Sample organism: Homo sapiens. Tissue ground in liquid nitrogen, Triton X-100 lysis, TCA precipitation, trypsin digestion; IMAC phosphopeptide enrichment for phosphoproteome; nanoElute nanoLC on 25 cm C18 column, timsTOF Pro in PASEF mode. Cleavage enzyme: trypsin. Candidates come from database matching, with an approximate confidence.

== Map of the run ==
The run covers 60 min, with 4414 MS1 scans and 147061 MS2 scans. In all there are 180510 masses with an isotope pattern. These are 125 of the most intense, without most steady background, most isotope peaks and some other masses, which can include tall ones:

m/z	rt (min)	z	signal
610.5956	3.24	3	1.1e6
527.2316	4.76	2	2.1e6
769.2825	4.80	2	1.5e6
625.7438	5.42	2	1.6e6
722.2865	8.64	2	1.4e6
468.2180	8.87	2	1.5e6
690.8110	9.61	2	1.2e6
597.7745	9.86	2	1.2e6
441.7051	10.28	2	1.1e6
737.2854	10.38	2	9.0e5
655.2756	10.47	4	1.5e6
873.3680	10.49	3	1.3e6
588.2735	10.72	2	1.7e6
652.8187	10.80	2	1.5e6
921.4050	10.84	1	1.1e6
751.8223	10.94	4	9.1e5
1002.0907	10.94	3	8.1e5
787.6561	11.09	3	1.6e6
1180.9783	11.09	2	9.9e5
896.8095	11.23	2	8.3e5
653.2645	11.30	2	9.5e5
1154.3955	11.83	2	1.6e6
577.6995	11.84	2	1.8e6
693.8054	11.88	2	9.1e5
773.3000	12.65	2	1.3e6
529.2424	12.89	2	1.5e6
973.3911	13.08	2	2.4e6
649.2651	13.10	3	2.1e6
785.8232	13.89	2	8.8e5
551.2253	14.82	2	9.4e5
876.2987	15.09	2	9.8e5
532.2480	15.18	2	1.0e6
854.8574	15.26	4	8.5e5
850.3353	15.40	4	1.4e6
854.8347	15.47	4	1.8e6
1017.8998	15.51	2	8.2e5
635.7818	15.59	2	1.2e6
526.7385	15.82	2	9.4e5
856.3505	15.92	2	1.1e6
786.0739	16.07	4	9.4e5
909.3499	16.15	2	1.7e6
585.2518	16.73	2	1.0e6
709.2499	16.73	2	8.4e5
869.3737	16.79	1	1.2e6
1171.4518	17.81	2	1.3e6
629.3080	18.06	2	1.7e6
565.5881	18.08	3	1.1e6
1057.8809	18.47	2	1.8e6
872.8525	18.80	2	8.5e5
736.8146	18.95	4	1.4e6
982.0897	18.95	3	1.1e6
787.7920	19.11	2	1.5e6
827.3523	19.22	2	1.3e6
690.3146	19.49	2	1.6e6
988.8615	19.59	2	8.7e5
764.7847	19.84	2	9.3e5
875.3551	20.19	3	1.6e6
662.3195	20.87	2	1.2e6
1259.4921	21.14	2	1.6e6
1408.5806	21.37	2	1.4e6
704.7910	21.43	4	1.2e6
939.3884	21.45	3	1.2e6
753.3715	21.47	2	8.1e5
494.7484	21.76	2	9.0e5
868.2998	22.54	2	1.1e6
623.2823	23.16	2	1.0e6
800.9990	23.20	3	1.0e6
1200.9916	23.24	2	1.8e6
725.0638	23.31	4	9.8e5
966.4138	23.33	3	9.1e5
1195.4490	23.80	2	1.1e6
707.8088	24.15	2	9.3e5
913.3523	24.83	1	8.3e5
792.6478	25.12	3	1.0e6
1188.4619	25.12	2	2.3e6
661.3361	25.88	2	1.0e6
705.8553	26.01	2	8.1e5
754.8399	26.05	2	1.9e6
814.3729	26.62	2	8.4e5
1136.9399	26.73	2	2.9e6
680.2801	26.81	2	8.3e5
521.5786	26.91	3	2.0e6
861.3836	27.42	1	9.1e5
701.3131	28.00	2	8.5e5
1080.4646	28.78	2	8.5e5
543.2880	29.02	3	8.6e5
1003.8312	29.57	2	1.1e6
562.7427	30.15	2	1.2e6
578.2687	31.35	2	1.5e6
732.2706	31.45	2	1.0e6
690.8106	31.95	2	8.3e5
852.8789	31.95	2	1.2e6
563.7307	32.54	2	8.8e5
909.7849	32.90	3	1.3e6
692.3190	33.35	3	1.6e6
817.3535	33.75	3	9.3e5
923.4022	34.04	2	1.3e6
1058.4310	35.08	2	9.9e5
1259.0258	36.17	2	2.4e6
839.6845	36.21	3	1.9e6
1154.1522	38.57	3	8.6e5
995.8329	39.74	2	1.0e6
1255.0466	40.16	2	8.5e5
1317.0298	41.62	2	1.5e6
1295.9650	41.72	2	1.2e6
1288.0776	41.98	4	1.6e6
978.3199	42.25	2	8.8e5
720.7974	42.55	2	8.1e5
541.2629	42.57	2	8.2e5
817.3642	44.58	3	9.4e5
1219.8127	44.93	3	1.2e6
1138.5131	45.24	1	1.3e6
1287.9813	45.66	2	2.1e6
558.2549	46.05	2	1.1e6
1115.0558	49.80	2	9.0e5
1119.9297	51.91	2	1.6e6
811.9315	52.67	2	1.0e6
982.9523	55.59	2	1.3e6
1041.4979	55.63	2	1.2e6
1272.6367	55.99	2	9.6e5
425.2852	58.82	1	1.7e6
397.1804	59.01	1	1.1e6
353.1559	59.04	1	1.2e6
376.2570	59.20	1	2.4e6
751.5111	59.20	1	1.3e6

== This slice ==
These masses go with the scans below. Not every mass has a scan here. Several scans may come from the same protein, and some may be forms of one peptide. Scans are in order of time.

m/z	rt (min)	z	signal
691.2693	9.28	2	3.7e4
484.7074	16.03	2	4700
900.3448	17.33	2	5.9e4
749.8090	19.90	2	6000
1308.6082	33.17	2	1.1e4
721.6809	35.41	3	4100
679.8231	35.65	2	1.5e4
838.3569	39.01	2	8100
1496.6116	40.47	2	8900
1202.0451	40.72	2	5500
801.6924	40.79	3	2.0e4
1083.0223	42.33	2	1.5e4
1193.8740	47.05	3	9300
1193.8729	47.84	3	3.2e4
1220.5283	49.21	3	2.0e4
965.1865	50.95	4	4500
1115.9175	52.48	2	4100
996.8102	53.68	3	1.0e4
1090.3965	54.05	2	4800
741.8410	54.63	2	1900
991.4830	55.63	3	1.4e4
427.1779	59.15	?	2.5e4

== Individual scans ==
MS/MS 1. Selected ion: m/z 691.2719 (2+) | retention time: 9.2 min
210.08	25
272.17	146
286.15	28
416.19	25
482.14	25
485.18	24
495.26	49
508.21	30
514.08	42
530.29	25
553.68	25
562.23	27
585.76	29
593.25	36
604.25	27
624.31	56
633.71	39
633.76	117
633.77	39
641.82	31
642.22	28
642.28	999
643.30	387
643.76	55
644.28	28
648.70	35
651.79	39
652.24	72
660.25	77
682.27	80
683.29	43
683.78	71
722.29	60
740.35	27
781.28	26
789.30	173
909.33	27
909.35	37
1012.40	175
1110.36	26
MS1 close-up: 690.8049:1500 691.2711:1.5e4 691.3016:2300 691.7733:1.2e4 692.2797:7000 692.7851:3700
Best match: DSGREDEPGS(ph)PR, probable, 90%
Source protein: Tumor suppressor candidate gene 1 protein (TUSC1, Q2TAM9)
Ion assignments: 272.17 y2 +PR | 593.25 y5 +PGS(ph) | 722.29 y6 +E | 633.76 y11(2+) | 416.19 b4 | 660.25 b6 +ED | 789.30 b7 +E | 1110.36 b10 +PGS(ph) | 495.26 y5-H3PO4 | 624.31 y6-H3PO4 | 1012.40 b10-H3PO4 | 642.28 precursor-H3PO4(2+) | 682.27 precursor-H2O(2+) | 286.15 int(RE)

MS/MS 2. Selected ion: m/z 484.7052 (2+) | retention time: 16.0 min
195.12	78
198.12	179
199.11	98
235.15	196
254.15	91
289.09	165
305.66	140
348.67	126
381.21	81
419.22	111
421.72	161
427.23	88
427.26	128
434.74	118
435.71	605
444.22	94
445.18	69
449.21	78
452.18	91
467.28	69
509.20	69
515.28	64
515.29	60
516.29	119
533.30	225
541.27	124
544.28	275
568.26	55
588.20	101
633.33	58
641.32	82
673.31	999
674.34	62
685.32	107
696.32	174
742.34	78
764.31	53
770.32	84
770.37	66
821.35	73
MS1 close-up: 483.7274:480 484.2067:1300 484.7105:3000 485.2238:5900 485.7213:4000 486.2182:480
Best match: S(ph)KEYFSK, probable, 85%
Source protein: Peroxiredoxin-1 (PRDX1, Q06830) (or a close relative)
Ion assignments: 381.21 y3 +FSK | 544.28 y4 +Y | 673.31 y5 +E | 588.20 b4 | 198.12 b2-H3PO4 | 435.71 precursor-H3PO4(2+)

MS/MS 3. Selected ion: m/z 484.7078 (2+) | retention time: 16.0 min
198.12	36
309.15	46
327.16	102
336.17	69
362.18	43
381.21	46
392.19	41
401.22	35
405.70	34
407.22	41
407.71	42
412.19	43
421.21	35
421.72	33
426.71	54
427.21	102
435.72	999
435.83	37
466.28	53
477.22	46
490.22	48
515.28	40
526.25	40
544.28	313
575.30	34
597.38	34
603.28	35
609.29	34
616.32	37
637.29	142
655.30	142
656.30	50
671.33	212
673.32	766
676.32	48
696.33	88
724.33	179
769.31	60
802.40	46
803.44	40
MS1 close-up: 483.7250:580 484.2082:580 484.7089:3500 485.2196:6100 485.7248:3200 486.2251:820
The same precursor as scan 2 and at about the same time. The peaks in common include that scan's y3, y4 and y5.
Best match: S(ph)KEYFSK, secure, 99%
Source protein: Peroxiredoxin-1 (PRDX1, Q06830) (or a close relative)
Ion assignments: 381.21 y3 +FSK | 544.28 y4 +Y | 673.32 y5 +E | 401.22 y6(2+) +K | 655.30 y5-H2O | 656.30 y5-NH3 | 198.12 b2-H3PO4 | 327.16 b3-H3PO4 | 490.22 b4-H3PO4 | 637.29 b5-H3PO4 | 724.33 b6-H3PO4 | 435.72 precursor-H3PO4(2+) | 421.21 int(KEY)

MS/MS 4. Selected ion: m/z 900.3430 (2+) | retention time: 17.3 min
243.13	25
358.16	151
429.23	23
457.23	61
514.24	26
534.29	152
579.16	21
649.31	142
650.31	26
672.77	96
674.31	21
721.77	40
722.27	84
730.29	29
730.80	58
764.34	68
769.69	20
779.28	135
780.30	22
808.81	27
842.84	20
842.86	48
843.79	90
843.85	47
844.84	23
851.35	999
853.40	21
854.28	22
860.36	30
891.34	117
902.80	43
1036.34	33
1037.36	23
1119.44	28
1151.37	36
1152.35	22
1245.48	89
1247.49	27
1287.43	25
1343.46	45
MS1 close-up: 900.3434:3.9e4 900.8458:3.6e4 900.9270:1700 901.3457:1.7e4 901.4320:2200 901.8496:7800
Best match: none found

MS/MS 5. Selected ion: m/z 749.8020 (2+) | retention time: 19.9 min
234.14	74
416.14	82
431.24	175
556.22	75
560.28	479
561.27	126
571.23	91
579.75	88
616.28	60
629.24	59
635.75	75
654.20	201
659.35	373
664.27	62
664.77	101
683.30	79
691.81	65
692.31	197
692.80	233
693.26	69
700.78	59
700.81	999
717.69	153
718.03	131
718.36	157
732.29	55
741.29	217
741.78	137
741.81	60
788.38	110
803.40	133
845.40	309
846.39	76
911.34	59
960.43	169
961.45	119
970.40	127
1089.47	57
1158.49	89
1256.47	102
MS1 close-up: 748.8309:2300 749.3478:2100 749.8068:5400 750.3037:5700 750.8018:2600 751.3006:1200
Best match: LES(ph)EDGEVEQQR, secure, 99%
Source protein: Polycomb protein SUZ12 (SUZ12, Q15022)
Ion assignments: 431.24 y3 +QQR | 560.28 y4 +E | 659.35 y5 +V | 788.38 y6 +E | 845.40 y7 +G | 960.43 y8 +D | 1089.47 y9 +E | 1256.47 y10 +S(ph) | 693.26 y11(2+) +E | 654.20 b5 | 1158.49 y10-H3PO4 | 579.75 y10-H3PO4(2+) | 556.22 b5-H3PO4 | 970.40 b9-H3PO4 | 700.81 precursor-H3PO4(2+) | 741.29 precursor-NH3(2+)

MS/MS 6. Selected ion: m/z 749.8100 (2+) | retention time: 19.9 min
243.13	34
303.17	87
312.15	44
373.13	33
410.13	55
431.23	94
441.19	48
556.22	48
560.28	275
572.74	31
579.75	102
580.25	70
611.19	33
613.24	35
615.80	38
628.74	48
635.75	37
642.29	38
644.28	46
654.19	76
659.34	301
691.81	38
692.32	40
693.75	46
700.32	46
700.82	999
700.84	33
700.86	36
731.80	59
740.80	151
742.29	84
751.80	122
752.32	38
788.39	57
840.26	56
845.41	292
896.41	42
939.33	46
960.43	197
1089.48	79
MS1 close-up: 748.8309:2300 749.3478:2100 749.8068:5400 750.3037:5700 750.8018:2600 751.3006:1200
The same precursor as scan 5 and at about the same time. Shared peaks include scan 5's b5, y3, y4, y5, y6, y7, y8 and y9.
Best match: LES(ph)EDGEVEQQR, secure, 99%
Source protein: Polycomb protein SUZ12 (SUZ12, Q15022)
Ion assignments: 303.17 y2 +QR | 431.23 y3 +Q | 560.28 y4 +E | 659.34 y5 +V | 788.39 y6 +E | 845.41 y7 +G | 960.43 y8 +D | 1089.48 y9 +E | 628.74 y10(2+) +S(ph) | 243.13 b2 +LE | 410.13 b3 +S(ph) | 654.19 b5 +ED | 840.26 b7 +GE | 939.33 b8 +V | 579.75 y10-H3PO4(2+) | 644.28 y11-H3PO4(2+) | 312.15 b3-H3PO4 | 441.19 b4-H3PO4 | 556.22 b5-H3PO4 | 613.24 b6-H3PO4 | 742.29 b7-H3PO4 | 700.82 precursor-H3PO4(2+) | 740.80 precursor-H2O(2+)

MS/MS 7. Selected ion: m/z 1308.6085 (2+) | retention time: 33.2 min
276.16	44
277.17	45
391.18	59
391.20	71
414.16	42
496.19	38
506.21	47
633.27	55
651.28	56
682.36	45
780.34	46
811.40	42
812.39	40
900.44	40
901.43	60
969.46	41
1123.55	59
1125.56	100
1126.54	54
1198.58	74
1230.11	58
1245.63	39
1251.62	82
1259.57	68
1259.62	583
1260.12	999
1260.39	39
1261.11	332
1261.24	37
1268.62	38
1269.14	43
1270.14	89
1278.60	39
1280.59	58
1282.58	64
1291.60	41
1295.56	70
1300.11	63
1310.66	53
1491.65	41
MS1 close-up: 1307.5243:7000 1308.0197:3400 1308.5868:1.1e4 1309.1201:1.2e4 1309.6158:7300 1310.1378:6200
Best match: RVS(ph)EVEEEKEPVPQPLPSDDTR, probable, 90%
Source protein: U4/U6.U5 tri-snRNP-associated protein 1 (SART1, O43290)
Ion assignments: 276.16 y2 +TR | 391.20 y3 +D | 506.21 y4 +D | 900.44 y8 | 1125.56 y10 +PQ | 651.28 b5 | 780.34 b6 +E | 1295.56 b10 | 1491.65 b12 +PV | 633.27 b5-H2O | 682.36 b6-H3PO4 | 811.40 b7-H3PO4 | 1259.62 precursor-H3PO4(2+) | 1300.11 precursor-NH3(2+) | 1260.12 precursor-H3PO4(2+) iso1

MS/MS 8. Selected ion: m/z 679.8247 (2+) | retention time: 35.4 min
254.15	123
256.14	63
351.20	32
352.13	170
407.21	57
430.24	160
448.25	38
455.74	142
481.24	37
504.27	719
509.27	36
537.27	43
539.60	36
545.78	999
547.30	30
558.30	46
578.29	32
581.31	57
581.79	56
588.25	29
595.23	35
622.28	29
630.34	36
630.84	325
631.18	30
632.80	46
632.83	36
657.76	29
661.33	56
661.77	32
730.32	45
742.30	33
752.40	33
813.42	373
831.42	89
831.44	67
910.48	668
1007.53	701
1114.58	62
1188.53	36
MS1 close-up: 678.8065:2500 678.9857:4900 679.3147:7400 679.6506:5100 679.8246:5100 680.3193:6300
Best match: VAT(ph)PPPSAQPWK, secure, 99%
Source protein: Tensin-2 (TNS2, Q63HR2)
Ion assignments: 430.24 y3 +PWK | 558.30 y4 +Q | 813.42 y7 +PSA | 407.21 y7(2+) | 910.48 y8 +P | 455.74 y8(2+) | 1007.53 y9 +P | 504.27 y9(2+) | 1188.53 y10 +T(ph) | 352.13 b3 +VAT(ph) | 730.32 b7 | 545.78 y10-H3PO4(2+) | 581.31 y11-H3PO4(2+) | 254.15 b3-H3PO4 | 351.20 b4-H3PO4 | 448.25 b5-H3PO4 | 831.44 b9-H3PO4 | 1114.58 b11-H3PO4 | 630.84 precursor-H3PO4(2+) | 481.24 int(PPSAQ)

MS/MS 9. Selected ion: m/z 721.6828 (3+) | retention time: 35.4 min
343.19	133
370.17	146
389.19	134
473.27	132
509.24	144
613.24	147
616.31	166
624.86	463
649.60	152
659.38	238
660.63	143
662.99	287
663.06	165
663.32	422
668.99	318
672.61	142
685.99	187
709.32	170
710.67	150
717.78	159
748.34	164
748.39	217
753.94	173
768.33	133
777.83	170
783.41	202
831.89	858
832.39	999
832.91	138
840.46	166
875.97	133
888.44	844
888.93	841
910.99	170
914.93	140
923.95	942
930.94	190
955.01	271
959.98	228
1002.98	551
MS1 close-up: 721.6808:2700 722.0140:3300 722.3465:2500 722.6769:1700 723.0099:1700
Best match: ASSAALSC(cam)S(ph)PRPTPAVVHFK, favoured, 70%; or ASSAALS(ph)C(cam)SPRPTPAVVHFK, outside chance, 15%
Source protein: Tensin-2 (TNS2, Q63HR2)
Ion assignments, assuming the first: 624.86 y11(2+) | 831.89 y14(2+) +SC(cam)S(ph) | 888.44 y15(2+) +L | 923.95 y16(2+) +A | 1002.98 y18(2+) +SA | 668.99 y18(3+) | 748.34 b8 | 659.38 y12-H3PO4(2+) | 914.93 y16-H2O(2+) | 370.17 b5-H2O | 959.98 b19-H3PO4(2+) | 832.39 y14(2+) iso1

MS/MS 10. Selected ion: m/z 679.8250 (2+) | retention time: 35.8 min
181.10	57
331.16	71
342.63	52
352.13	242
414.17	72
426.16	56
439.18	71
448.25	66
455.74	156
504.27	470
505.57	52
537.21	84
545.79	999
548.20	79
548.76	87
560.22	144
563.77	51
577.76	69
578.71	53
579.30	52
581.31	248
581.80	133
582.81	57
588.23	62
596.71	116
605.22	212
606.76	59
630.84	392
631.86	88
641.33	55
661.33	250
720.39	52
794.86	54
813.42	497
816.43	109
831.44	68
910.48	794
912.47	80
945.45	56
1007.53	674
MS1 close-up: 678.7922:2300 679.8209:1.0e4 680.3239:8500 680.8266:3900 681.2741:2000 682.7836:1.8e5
The same precursor as scan 8 and at about the same time. Shared peaks include that scan's b3, y7, y8, y8(2+), y9 and y9(2+).
Best match: VAT(ph)PPPSAQPWK, secure, 99%
Source protein: Tensin-2 (TNS2, Q63HR2)
Ion assignments: 813.42 y7 | 910.48 y8 +P | 455.74 y8(2+) | 1007.53 y9 +P | 504.27 y9(2+) | 352.13 b3 +VAT(ph) | 545.79 y10-H3PO4(2+) | 581.31 y11-H3PO4(2+) | 448.25 b5-H3PO4 | 831.44 b9-H3PO4 | 630.84 precursor-H3PO4(2+)

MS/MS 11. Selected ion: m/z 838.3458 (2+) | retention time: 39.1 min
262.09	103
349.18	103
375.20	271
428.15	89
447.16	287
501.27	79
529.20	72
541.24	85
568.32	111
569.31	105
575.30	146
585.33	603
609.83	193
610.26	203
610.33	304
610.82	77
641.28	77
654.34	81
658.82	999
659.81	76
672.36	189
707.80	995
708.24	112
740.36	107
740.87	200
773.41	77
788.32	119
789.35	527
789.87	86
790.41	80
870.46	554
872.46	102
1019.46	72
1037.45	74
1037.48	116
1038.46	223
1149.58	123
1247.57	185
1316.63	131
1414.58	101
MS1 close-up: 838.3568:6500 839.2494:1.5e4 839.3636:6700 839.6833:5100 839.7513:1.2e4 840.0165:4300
Best match: TC(cam)PS(ph)LS(ph)PTSPLNNK, secure, 99%
Source protein: E3 SUMO-protein ligase PIAS1 (PIAS1, O75925)
Ion assignments: 375.20 y3 +NNK | 585.33 y5 +PL | 672.36 y6 +S | 773.41 y7 +T | 870.46 y8 +P | 1037.48 y9 +S(ph) | 1414.58 y12 +PS(ph)L | 707.80 y12(2+) | 262.09 b2 +TC(cam) | 568.32 y5-NH3 | 654.34 y6-H2O | 1019.46 y9-H2O | 1316.63 y12-H3PO4 | 658.82 y12-H3PO4(2+) | 428.15 b4-H3PO4 | 541.24 b5-H3PO4 | 708.24 b6-H3PO4 | 789.35 precursor-H3PO4(2+)

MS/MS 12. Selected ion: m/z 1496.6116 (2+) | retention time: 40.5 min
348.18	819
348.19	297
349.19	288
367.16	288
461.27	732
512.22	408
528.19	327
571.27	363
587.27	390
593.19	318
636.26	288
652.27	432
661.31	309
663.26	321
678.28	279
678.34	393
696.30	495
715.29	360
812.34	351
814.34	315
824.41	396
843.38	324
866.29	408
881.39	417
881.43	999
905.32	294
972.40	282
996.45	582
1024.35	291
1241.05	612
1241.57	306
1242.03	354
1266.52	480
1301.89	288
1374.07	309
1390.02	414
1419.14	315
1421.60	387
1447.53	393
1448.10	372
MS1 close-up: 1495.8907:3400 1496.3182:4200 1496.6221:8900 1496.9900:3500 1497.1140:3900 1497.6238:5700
Best match: GES(ph)ASPANEEITEEQNGTAN(deam)GFSEINSK at M+1, uncertain, 45%; or GESASPANEEITEEQNGT(ph)ANGFSEINSK at M+2, outside chance, 10%
Source protein: Polycomb protein SUZ12 (SUZ12, Q15022), if the peptide is right
Ion assignments, assuming the first: 348.19 y3 +NSK | 461.27 y4 +I | 824.41 y7 +FSE | 881.43 y8 +G | 996.45 y9 +N(deam) | 696.30 b8-H3PO4 | 905.32 b9-H2O

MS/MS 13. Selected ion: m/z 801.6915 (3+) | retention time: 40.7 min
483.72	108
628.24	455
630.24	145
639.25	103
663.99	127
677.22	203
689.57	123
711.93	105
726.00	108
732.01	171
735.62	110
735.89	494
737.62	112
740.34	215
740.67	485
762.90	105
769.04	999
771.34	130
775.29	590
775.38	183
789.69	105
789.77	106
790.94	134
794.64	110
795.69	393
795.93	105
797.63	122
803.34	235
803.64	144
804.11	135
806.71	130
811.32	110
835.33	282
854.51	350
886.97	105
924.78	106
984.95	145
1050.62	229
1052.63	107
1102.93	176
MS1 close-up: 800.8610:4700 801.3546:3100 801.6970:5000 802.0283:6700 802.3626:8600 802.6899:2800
Best match: S(ph)PGGHSDGASPRS(ph)PVPTTLPGLR, outside chance, 35%; or SPGGHSDGAS(ph)PRS(ph)PVPTTLPGLR, outside chance, 10%; or SPGGHS(ph)DGASPRS(ph)PVPTTLPGLR, outside chance, 10%
Source protein: Tensin-2 (TNS2, Q63HR2), if the peptide is right
Ion assignments, assuming the first: 854.51 y8 | 1050.62 y10 +PV | 735.89 y13(2+) +PRS(ph) | 677.22 b13(2+) | 775.29 b15(2+) +PV | 835.33 b10-H3PO4 | 628.24 b13-H3PO4(2+) | 769.04 precursor-H3PO4(3+) | 795.69 precursor-H2O(3+)

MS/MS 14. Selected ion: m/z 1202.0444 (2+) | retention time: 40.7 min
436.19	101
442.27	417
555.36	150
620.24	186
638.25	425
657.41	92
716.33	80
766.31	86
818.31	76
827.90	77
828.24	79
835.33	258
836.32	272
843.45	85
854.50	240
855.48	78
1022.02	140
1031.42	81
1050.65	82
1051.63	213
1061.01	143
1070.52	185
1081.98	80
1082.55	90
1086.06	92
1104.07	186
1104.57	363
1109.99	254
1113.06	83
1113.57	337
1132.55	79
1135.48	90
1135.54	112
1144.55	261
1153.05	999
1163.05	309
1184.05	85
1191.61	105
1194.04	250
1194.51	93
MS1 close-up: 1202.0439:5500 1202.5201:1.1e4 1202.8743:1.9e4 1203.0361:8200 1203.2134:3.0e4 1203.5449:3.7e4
Best match: SPGGHSDGAS(ph)PRS(ph)PVPTTLPGLR, probable, 85%
Source protein: Tensin-2 (TNS2, Q63HR2)
Ion assignments: 442.27 y4 | 555.36 y5 +L | 854.50 y8 +PTT | 1109.99 y21(2+) | 436.19 b5 | 638.25 b7 +SD | 766.31 b9 +GA | 1061.01 y21-H3PO4(2+) | 620.24 b7-H2O | 835.33 b10-H3PO4 | 1153.05 precursor-H3PO4(2+)

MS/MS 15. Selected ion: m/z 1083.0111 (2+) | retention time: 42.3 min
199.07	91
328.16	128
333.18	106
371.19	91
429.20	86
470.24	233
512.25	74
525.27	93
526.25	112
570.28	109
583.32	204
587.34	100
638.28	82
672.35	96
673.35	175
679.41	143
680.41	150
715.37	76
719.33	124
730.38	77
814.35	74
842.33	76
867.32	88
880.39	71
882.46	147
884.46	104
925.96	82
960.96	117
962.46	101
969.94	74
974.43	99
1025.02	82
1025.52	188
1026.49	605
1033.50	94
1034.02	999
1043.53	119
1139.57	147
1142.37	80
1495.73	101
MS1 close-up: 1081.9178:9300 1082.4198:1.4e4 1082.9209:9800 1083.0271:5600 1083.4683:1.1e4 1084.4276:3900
Best match: KQFS(ph)LENVQEGEILHDAK, probable, 90%
Source protein: NEDD4-binding protein 1 (N4BP1, O75113)
Ion assignments: 333.18 y3 +DAK | 470.24 y4 +H | 583.32 y5 +L | 882.46 y8 +GEI | 1139.57 y10 +QE | 570.28 y10(2+) | 974.43 b16(2+) | 715.37 b6-H3PO4 | 960.96 b17-H3PO4(2+) | 1034.02 precursor-H3PO4(2+) | 429.20 int(EGEI)

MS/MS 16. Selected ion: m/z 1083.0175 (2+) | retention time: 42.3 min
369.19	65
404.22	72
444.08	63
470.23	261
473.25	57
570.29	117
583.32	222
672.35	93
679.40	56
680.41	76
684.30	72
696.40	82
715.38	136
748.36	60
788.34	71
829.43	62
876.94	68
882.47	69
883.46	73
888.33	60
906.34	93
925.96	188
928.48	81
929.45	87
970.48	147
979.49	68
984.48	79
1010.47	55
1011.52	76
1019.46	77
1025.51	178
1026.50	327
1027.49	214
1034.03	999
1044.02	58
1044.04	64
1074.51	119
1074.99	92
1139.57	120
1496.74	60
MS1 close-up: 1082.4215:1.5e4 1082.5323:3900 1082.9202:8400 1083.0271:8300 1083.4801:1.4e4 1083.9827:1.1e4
The same precursor as scan 15 and at about the same time. The peaks in common include scan 15's y4, y5, y8, y10 and y10(2+).
Best match: KQFS(ph)LENVQEGEILHDAK, secure, 99%
Source protein: NEDD4-binding protein 1 (N4BP1, O75113)
Ion assignments: 470.23 y4 | 583.32 y5 +L | 696.40 y6 +I | 882.47 y8 +GE | 1011.52 y9 +E | 1139.57 y10 +Q | 570.29 y10(2+) | 404.22 b3 +KQF | 1010.47 y17-NH3(2+) | 473.25 b4-H3PO4 | 715.38 b6-H3PO4 | 829.43 b7-H3PO4 | 928.48 b8-H3PO4 | 1034.03 precursor-H3PO4(2+) | 1074.51 precursor-NH3(2+) | 883.46 y8 iso1

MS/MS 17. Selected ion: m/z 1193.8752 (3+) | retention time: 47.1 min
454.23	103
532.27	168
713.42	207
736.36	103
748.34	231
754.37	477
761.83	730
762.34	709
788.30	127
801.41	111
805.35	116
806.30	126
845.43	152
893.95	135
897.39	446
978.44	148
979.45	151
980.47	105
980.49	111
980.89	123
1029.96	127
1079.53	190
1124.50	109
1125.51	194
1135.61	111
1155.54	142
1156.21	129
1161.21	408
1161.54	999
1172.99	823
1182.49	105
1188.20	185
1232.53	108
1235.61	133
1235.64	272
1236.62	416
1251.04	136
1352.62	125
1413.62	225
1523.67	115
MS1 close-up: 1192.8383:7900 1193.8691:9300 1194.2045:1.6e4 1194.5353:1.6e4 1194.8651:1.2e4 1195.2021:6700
Best match: EAKPGAAEPEVGVPSSLS(ph)PSSPSSSWTETDVEER, uncertain, 55%; or EAKPGAAEPEVGVPSS(ph)LSPSSPSSSWTETDVEER, outside chance, 15%; or EAKPGAAEPEVGVPS(ph)SLSPSSPSSSWTETDVEER, outside chance, 15%
Source protein: 2',5'-phosphodiesterase 12 (PDE12, Q6L8Q7)
Ion assignments, assuming the first: 532.27 y4 | 748.34 y6 +TD | 978.44 y8 +TE | 761.83 y13(2+) | 805.35 y14(2+) +S | 897.39 y16(2+) +PS | 980.89 y17(2+) +S(ph) | 1172.99 y21(2+) | 1251.04 y23(2+) +GV | 1413.62 y26(2+) +PEV | 754.37 b8 | 980.47 b10 +PE | 1079.53 b11 +V | 1235.61 b13 +GV | 736.36 b8-H2O | 801.41 b17-H2O(2+) | 980.49 b21-H3PO4(2+) | 1161.21 precursor-H3PO4(3+) | 1188.20 precursor-NH3(3+) | 979.45 y8 iso1 | 1161.54 precursor-H3PO4(3+) iso1

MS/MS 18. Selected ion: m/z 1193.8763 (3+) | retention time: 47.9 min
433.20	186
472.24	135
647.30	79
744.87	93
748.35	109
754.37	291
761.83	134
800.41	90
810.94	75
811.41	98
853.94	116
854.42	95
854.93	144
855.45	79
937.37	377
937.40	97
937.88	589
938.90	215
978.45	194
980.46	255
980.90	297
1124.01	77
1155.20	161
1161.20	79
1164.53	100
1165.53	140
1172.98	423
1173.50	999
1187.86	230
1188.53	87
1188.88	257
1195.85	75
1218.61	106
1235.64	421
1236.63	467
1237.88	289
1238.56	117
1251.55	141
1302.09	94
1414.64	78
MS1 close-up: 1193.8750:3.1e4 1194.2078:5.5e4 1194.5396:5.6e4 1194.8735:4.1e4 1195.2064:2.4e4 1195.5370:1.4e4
Best match: EAKPGAAEPEVGVPSSLSPSS(ph)PSSSWTETDVEER, favoured, 65%; or EAKPGAAEPEVGVPSSLSPS(ph)SPSSSWTETDVEER, outside chance, 15%
Source protein: 2',5'-phosphodiesterase 12 (PDE12, Q6L8Q7)
Ion assignments, assuming the first: 433.20 y3 +EER | 647.30 y5 +DV | 748.35 y6 +T | 978.45 y8 +TE | 1164.53 y9 +W | 1251.55 y10 +S | 761.83 y13(2+) +PSS | 937.37 y16(2+) +PSS(ph) | 980.90 y17(2+) +S | 1172.98 y21(2+) | 754.37 b8 | 980.46 b10 +PE | 1235.64 b13 +VGV | 853.94 b18(2+) | 1124.01 y21-H3PO4(2+) | 1218.61 b13-NH3 | 744.87 b16-H2O(2+) | 1161.20 precursor-H3PO4(3+) | 1187.86 precursor-H2O(3+) | 472.24 int(PSSLS) | 937.88 y16(2+) iso1 | 1165.53 y9 iso1 | 1173.50 y21(2+) iso1 | 1236.63 b13 iso1

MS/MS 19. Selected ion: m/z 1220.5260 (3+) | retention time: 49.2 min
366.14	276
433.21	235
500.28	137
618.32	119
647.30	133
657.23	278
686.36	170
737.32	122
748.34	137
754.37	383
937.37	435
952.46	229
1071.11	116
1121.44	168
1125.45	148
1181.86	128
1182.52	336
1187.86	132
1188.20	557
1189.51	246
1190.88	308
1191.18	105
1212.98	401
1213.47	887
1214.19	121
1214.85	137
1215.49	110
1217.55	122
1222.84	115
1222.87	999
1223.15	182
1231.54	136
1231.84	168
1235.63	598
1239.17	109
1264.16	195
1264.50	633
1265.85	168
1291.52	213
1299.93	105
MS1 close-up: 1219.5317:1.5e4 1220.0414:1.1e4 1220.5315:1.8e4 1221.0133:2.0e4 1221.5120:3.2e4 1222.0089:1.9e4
Best match: no confident match

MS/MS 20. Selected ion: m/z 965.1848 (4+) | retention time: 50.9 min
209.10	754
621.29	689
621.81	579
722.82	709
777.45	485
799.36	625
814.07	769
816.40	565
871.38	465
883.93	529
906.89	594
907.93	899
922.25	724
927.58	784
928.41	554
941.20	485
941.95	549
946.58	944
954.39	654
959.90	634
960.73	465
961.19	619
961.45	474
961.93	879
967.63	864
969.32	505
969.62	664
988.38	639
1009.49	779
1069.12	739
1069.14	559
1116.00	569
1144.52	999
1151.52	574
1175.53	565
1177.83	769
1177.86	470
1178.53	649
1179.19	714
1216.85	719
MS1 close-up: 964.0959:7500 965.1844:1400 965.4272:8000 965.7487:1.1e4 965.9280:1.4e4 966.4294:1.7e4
Best match: TVKPVENKDDDDSIADFLNSDEEEDRVS(ph)LQNLK, outside chance, 25%; or TVKPVENKDDDDSIADFLNS(ph)DEEEDRVSLQNLK, outside chance, 15%
Source protein: Zinc finger HIT domain-containing protein 3 (ZNHIT3, Q15649), if the peptide is right
Ion assignments, assuming the first: 871.38 y14(2+) | 928.41 y15(2+) +N | 1116.00 y18(2+) +DFL | 1151.52 y19(2+) +A | 1009.49 y17-H3PO4(2+)

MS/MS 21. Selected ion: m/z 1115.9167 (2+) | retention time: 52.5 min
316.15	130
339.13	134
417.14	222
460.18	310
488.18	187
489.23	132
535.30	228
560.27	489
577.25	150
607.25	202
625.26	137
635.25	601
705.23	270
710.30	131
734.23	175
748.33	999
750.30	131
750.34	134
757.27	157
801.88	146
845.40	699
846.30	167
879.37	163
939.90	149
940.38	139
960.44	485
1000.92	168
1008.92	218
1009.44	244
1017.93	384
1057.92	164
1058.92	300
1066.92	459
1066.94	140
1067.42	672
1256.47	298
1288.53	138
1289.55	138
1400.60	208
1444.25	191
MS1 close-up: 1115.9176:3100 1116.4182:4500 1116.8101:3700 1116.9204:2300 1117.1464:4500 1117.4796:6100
Against scan 6, the neutral mass is about 732.21 Da heavier. Shared peaks include that scan's y4, y7 and y8.
Best match: ASMS(ph)EFLES(ph)EDGEVEQQR, uncertain, 60%; or AS(ph)MSEFLES(ph)EDGEVEQQR, outside chance, 30%
Source protein: Polycomb protein SUZ12 (SUZ12, Q15022)
Ion assignments, assuming the first: 560.27 y4 | 845.40 y7 +GEV | 960.44 y8 +D | 1256.47 y10 +S(ph)E | 846.30 b7 | 1400.60 y12-H3PO4 | 488.18 b5-H3PO4 | 635.25 b6-H3PO4 | 748.33 b7-H3PO4 | 1066.92 precursor-H3PO4(2+) | 1067.42 precursor-H3PO4(2+) iso1

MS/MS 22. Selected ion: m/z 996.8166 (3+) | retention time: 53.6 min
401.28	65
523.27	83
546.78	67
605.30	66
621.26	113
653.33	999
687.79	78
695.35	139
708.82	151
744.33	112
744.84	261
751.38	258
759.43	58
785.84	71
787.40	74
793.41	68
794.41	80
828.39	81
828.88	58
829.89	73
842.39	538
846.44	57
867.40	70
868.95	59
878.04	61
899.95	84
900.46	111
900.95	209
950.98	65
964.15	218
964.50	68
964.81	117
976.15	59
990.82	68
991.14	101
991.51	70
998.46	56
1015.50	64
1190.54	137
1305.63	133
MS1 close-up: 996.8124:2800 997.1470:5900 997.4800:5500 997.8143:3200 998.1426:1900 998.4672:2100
Best match: IPS(ph)KDPLEETPEAPVPTNM(ox)STAADLLR, probable, 85%
Source protein: Tensin-2 (TNS2, Q63HR2)
Ion assignments: 401.28 y3 +LLR | 759.43 y7 | 1305.63 y12 | 653.33 y12(2+) | 751.38 y14(2+) +PV | 899.95 y17(2+) +PEA | 621.26 b5 | 1190.54 b10 | 708.82 b12(2+) +PE | 744.33 b13(2+) +A | 842.39 b15(2+) +PV | 998.46 b18(2+) +PTN | 991.51 b9-H3PO4 | 546.78 b10-H3PO4(2+) | 695.35 b13-H3PO4(2+) | 793.41 b15-H3PO4(2+) | 964.15 precursor-H3PO4(3+) | 990.82 precursor-H2O(3+) | 991.14 precursor-NH3(3+) | 900.46 y17(2+) iso1 | 900.95 y17(2+) iso2

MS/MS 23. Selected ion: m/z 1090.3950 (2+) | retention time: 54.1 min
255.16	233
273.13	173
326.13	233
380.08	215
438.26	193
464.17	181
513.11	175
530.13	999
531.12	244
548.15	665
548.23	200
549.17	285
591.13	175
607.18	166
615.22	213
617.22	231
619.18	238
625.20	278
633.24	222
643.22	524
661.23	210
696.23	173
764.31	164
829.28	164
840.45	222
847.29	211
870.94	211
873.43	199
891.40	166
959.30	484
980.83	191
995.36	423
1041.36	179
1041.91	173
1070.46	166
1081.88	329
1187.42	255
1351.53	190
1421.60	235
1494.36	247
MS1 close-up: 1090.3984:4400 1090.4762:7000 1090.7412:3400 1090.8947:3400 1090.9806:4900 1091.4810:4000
Best match: DDDDSIADFLNS(ph)DEEEDR, probable, 90%
Source protein: Zinc finger HIT domain-containing protein 3 (ZNHIT3, Q15649)
Ion assignments: 548.23 y4 | 959.30 y7 +S(ph)DE | 548.15 b5 | 661.23 b6 +I | 847.29 b8 +AD | 530.13 b5-H2O | 643.22 b6-H2O | 829.28 b8-H2O | 633.24 a6 | 1081.88 precursor-NH3(2+)

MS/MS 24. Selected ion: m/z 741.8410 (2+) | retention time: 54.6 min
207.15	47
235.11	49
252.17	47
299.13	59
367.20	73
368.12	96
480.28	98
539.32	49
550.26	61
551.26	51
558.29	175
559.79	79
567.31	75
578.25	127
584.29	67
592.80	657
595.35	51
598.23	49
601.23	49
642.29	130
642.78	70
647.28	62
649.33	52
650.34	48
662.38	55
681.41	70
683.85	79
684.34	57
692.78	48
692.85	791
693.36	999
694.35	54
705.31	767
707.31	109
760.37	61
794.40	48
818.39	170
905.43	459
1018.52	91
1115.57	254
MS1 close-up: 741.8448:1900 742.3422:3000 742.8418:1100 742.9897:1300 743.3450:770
Best match: SIS(ph)PISLPC(cam)C(cam)LR, probable, 90%
Source protein: Tensin-2 (TNS2, Q63HR2)
Ion assignments: 705.31 y5 | 818.39 y6 +L | 905.43 y7 +S | 1018.52 y8 +I | 1115.57 y9 +P | 558.29 y9(2+) | 368.12 b3 +SIS(ph) | 578.25 b5 +PI | 592.80 y10-H3PO4(2+) | 367.20 b4-H3PO4 | 480.28 b5-H3PO4 | 567.31 b6-H3PO4 | 647.28 b6-H2O | 760.37 b7-H2O | 550.26 a5 | 692.85 precursor-H3PO4(2+) | 693.36 precursor-H3PO4(2+) iso1

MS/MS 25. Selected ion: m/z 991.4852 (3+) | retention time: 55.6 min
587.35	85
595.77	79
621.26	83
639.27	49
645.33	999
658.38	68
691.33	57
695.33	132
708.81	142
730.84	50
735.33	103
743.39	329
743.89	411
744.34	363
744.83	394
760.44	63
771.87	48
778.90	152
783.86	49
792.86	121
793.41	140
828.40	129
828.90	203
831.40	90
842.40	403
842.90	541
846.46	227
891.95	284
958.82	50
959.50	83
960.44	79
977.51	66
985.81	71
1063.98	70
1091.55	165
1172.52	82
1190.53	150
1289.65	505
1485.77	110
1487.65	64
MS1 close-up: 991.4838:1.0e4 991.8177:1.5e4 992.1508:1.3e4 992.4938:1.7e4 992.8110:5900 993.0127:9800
Against scan 22, the neutral mass is about 15.99 Da lighter. Shared peaks include scan 22's b5, b10, b12(2+), b13(2+) and b15(2+). Shifted by that mass, divided by the ion's charge: that scan's y12 to 1289.65, y12(2+) to 645.33, y14(2+) to 743.39, y17(2+) to 891.95.
Best match: IPS(ph)KDPLEETPEAPVPTNMSTAADLLR, secure, 98%
Source protein: Tensin-2 (TNS2, Q63HR2)
Ion assignments: 587.35 y5 | 658.38 y6 +A | 846.46 y8 +ST | 977.51 y9 +M | 1091.55 y10 +N | 1289.65 y12 +PT | 645.33 y12(2+) | 1485.77 y14 +PV | 743.39 y14(2+) | 778.90 y15(2+) +A | 891.95 y17(2+) +PE | 621.26 b5 | 831.40 b7 +PL | 960.44 b8 +E | 1190.53 b10 +ET | 595.77 b10(2+) | 708.81 b12(2+) +PE | 1487.65 b13 +A | 744.34 b13(2+) | 792.86 b14(2+) +P | 842.40 b15(2+) +V | 1063.98 b19(2+) | 959.50 y9-H2O | 1172.52 b10-H2O | 735.33 b13-H2O(2+) | 783.86 b14-H2O(2+) | 793.41 b15-H3PO4(2+) | 958.82 precursor-H3PO4(3+) | 985.81 precursor-NH3(3+) | 743.89 y14(2+) iso1 | 744.83 b13(2+) iso1 | 842.90 b15(2+) iso1

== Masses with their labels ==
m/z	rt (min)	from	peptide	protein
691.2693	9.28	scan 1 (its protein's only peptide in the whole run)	DSGREDEPGS(ph)PR	TUSC1 (rests on one peptide)
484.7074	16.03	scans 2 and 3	S(ph)KEYFSK	PRDX1 (or a close relative)
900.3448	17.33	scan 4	unknown	-
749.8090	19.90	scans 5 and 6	LES(ph)EDGEVEQQR	SUZ12
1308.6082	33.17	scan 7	RVS(ph)EVEEEKEPVPQPLPSDDTR	SART1
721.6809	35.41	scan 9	ASSAALSC(cam)S(ph)PRPTPAVVHFK (site uncertain)	TNS2
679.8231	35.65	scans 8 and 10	VAT(ph)PPPSAQPWK	TNS2
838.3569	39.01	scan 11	TC(cam)PS(ph)LS(ph)PTSPLNNK	PIAS1
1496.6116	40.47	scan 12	GES(ph)ASPANEEITEEQNGTAN(deam)GFSEINSK at M+1 (only a guess)	SUZ12, if the peptide is right
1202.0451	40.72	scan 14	SPGGHSDGAS(ph)PRS(ph)PVPTTLPGLR	TNS2
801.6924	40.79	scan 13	S(ph)PGGHSDGASPRS(ph)PVPTTLPGLR (only a guess)	TNS2, if the peptide is right
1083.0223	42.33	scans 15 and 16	KQFS(ph)LENVQEGEILHDAK	N4BP1
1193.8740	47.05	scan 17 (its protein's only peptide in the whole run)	EAKPGAAEPEVGVPSSLS(ph)PSSPSSSWTETDVEER (site uncertain)	PDE12 (rests on one peptide)
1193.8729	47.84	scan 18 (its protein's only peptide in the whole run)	EAKPGAAEPEVGVPSSLSPSS(ph)PSSSWTETDVEER (site uncertain)	PDE12 (rests on one peptide)
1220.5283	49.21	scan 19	unknown	-
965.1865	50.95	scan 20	TVKPVENKDDDDSIADFLNSDEEEDRVS(ph)LQNLK (only a guess)	ZNHIT3, if the peptide is right
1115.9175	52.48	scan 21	ASMS(ph)EFLES(ph)EDGEVEQQR (site uncertain)	SUZ12
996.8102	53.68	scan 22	IPS(ph)KDPLEETPEAPVPTNM(ox)STAADLLR	TNS2
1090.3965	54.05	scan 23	DDDDSIADFLNS(ph)DEEEDR	ZNHIT3
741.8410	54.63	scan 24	SIS(ph)PISLPC(cam)C(cam)LR	TNS2
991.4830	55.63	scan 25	IPS(ph)KDPLEETPEAPVPTNMSTAADLLR	TNS2
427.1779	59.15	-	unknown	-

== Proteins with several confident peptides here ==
- Scans 5, 6 and 21: 2 peptides of Polycomb protein SUZ12 (SUZ12, Q15022). These scans cover residues 538-555 of its 739 residues. Scan 12 may belong here too.
- Scans 8, 9, 10, 14, 22, 24 and 25: 5 peptides of Tensin-2 (TNS2, Q63HR2). These scans cover residues 991-1013, 1180-1191, 1233-1271 and 1298-1317 of its 1409 residues. Scan 13 may belong here too.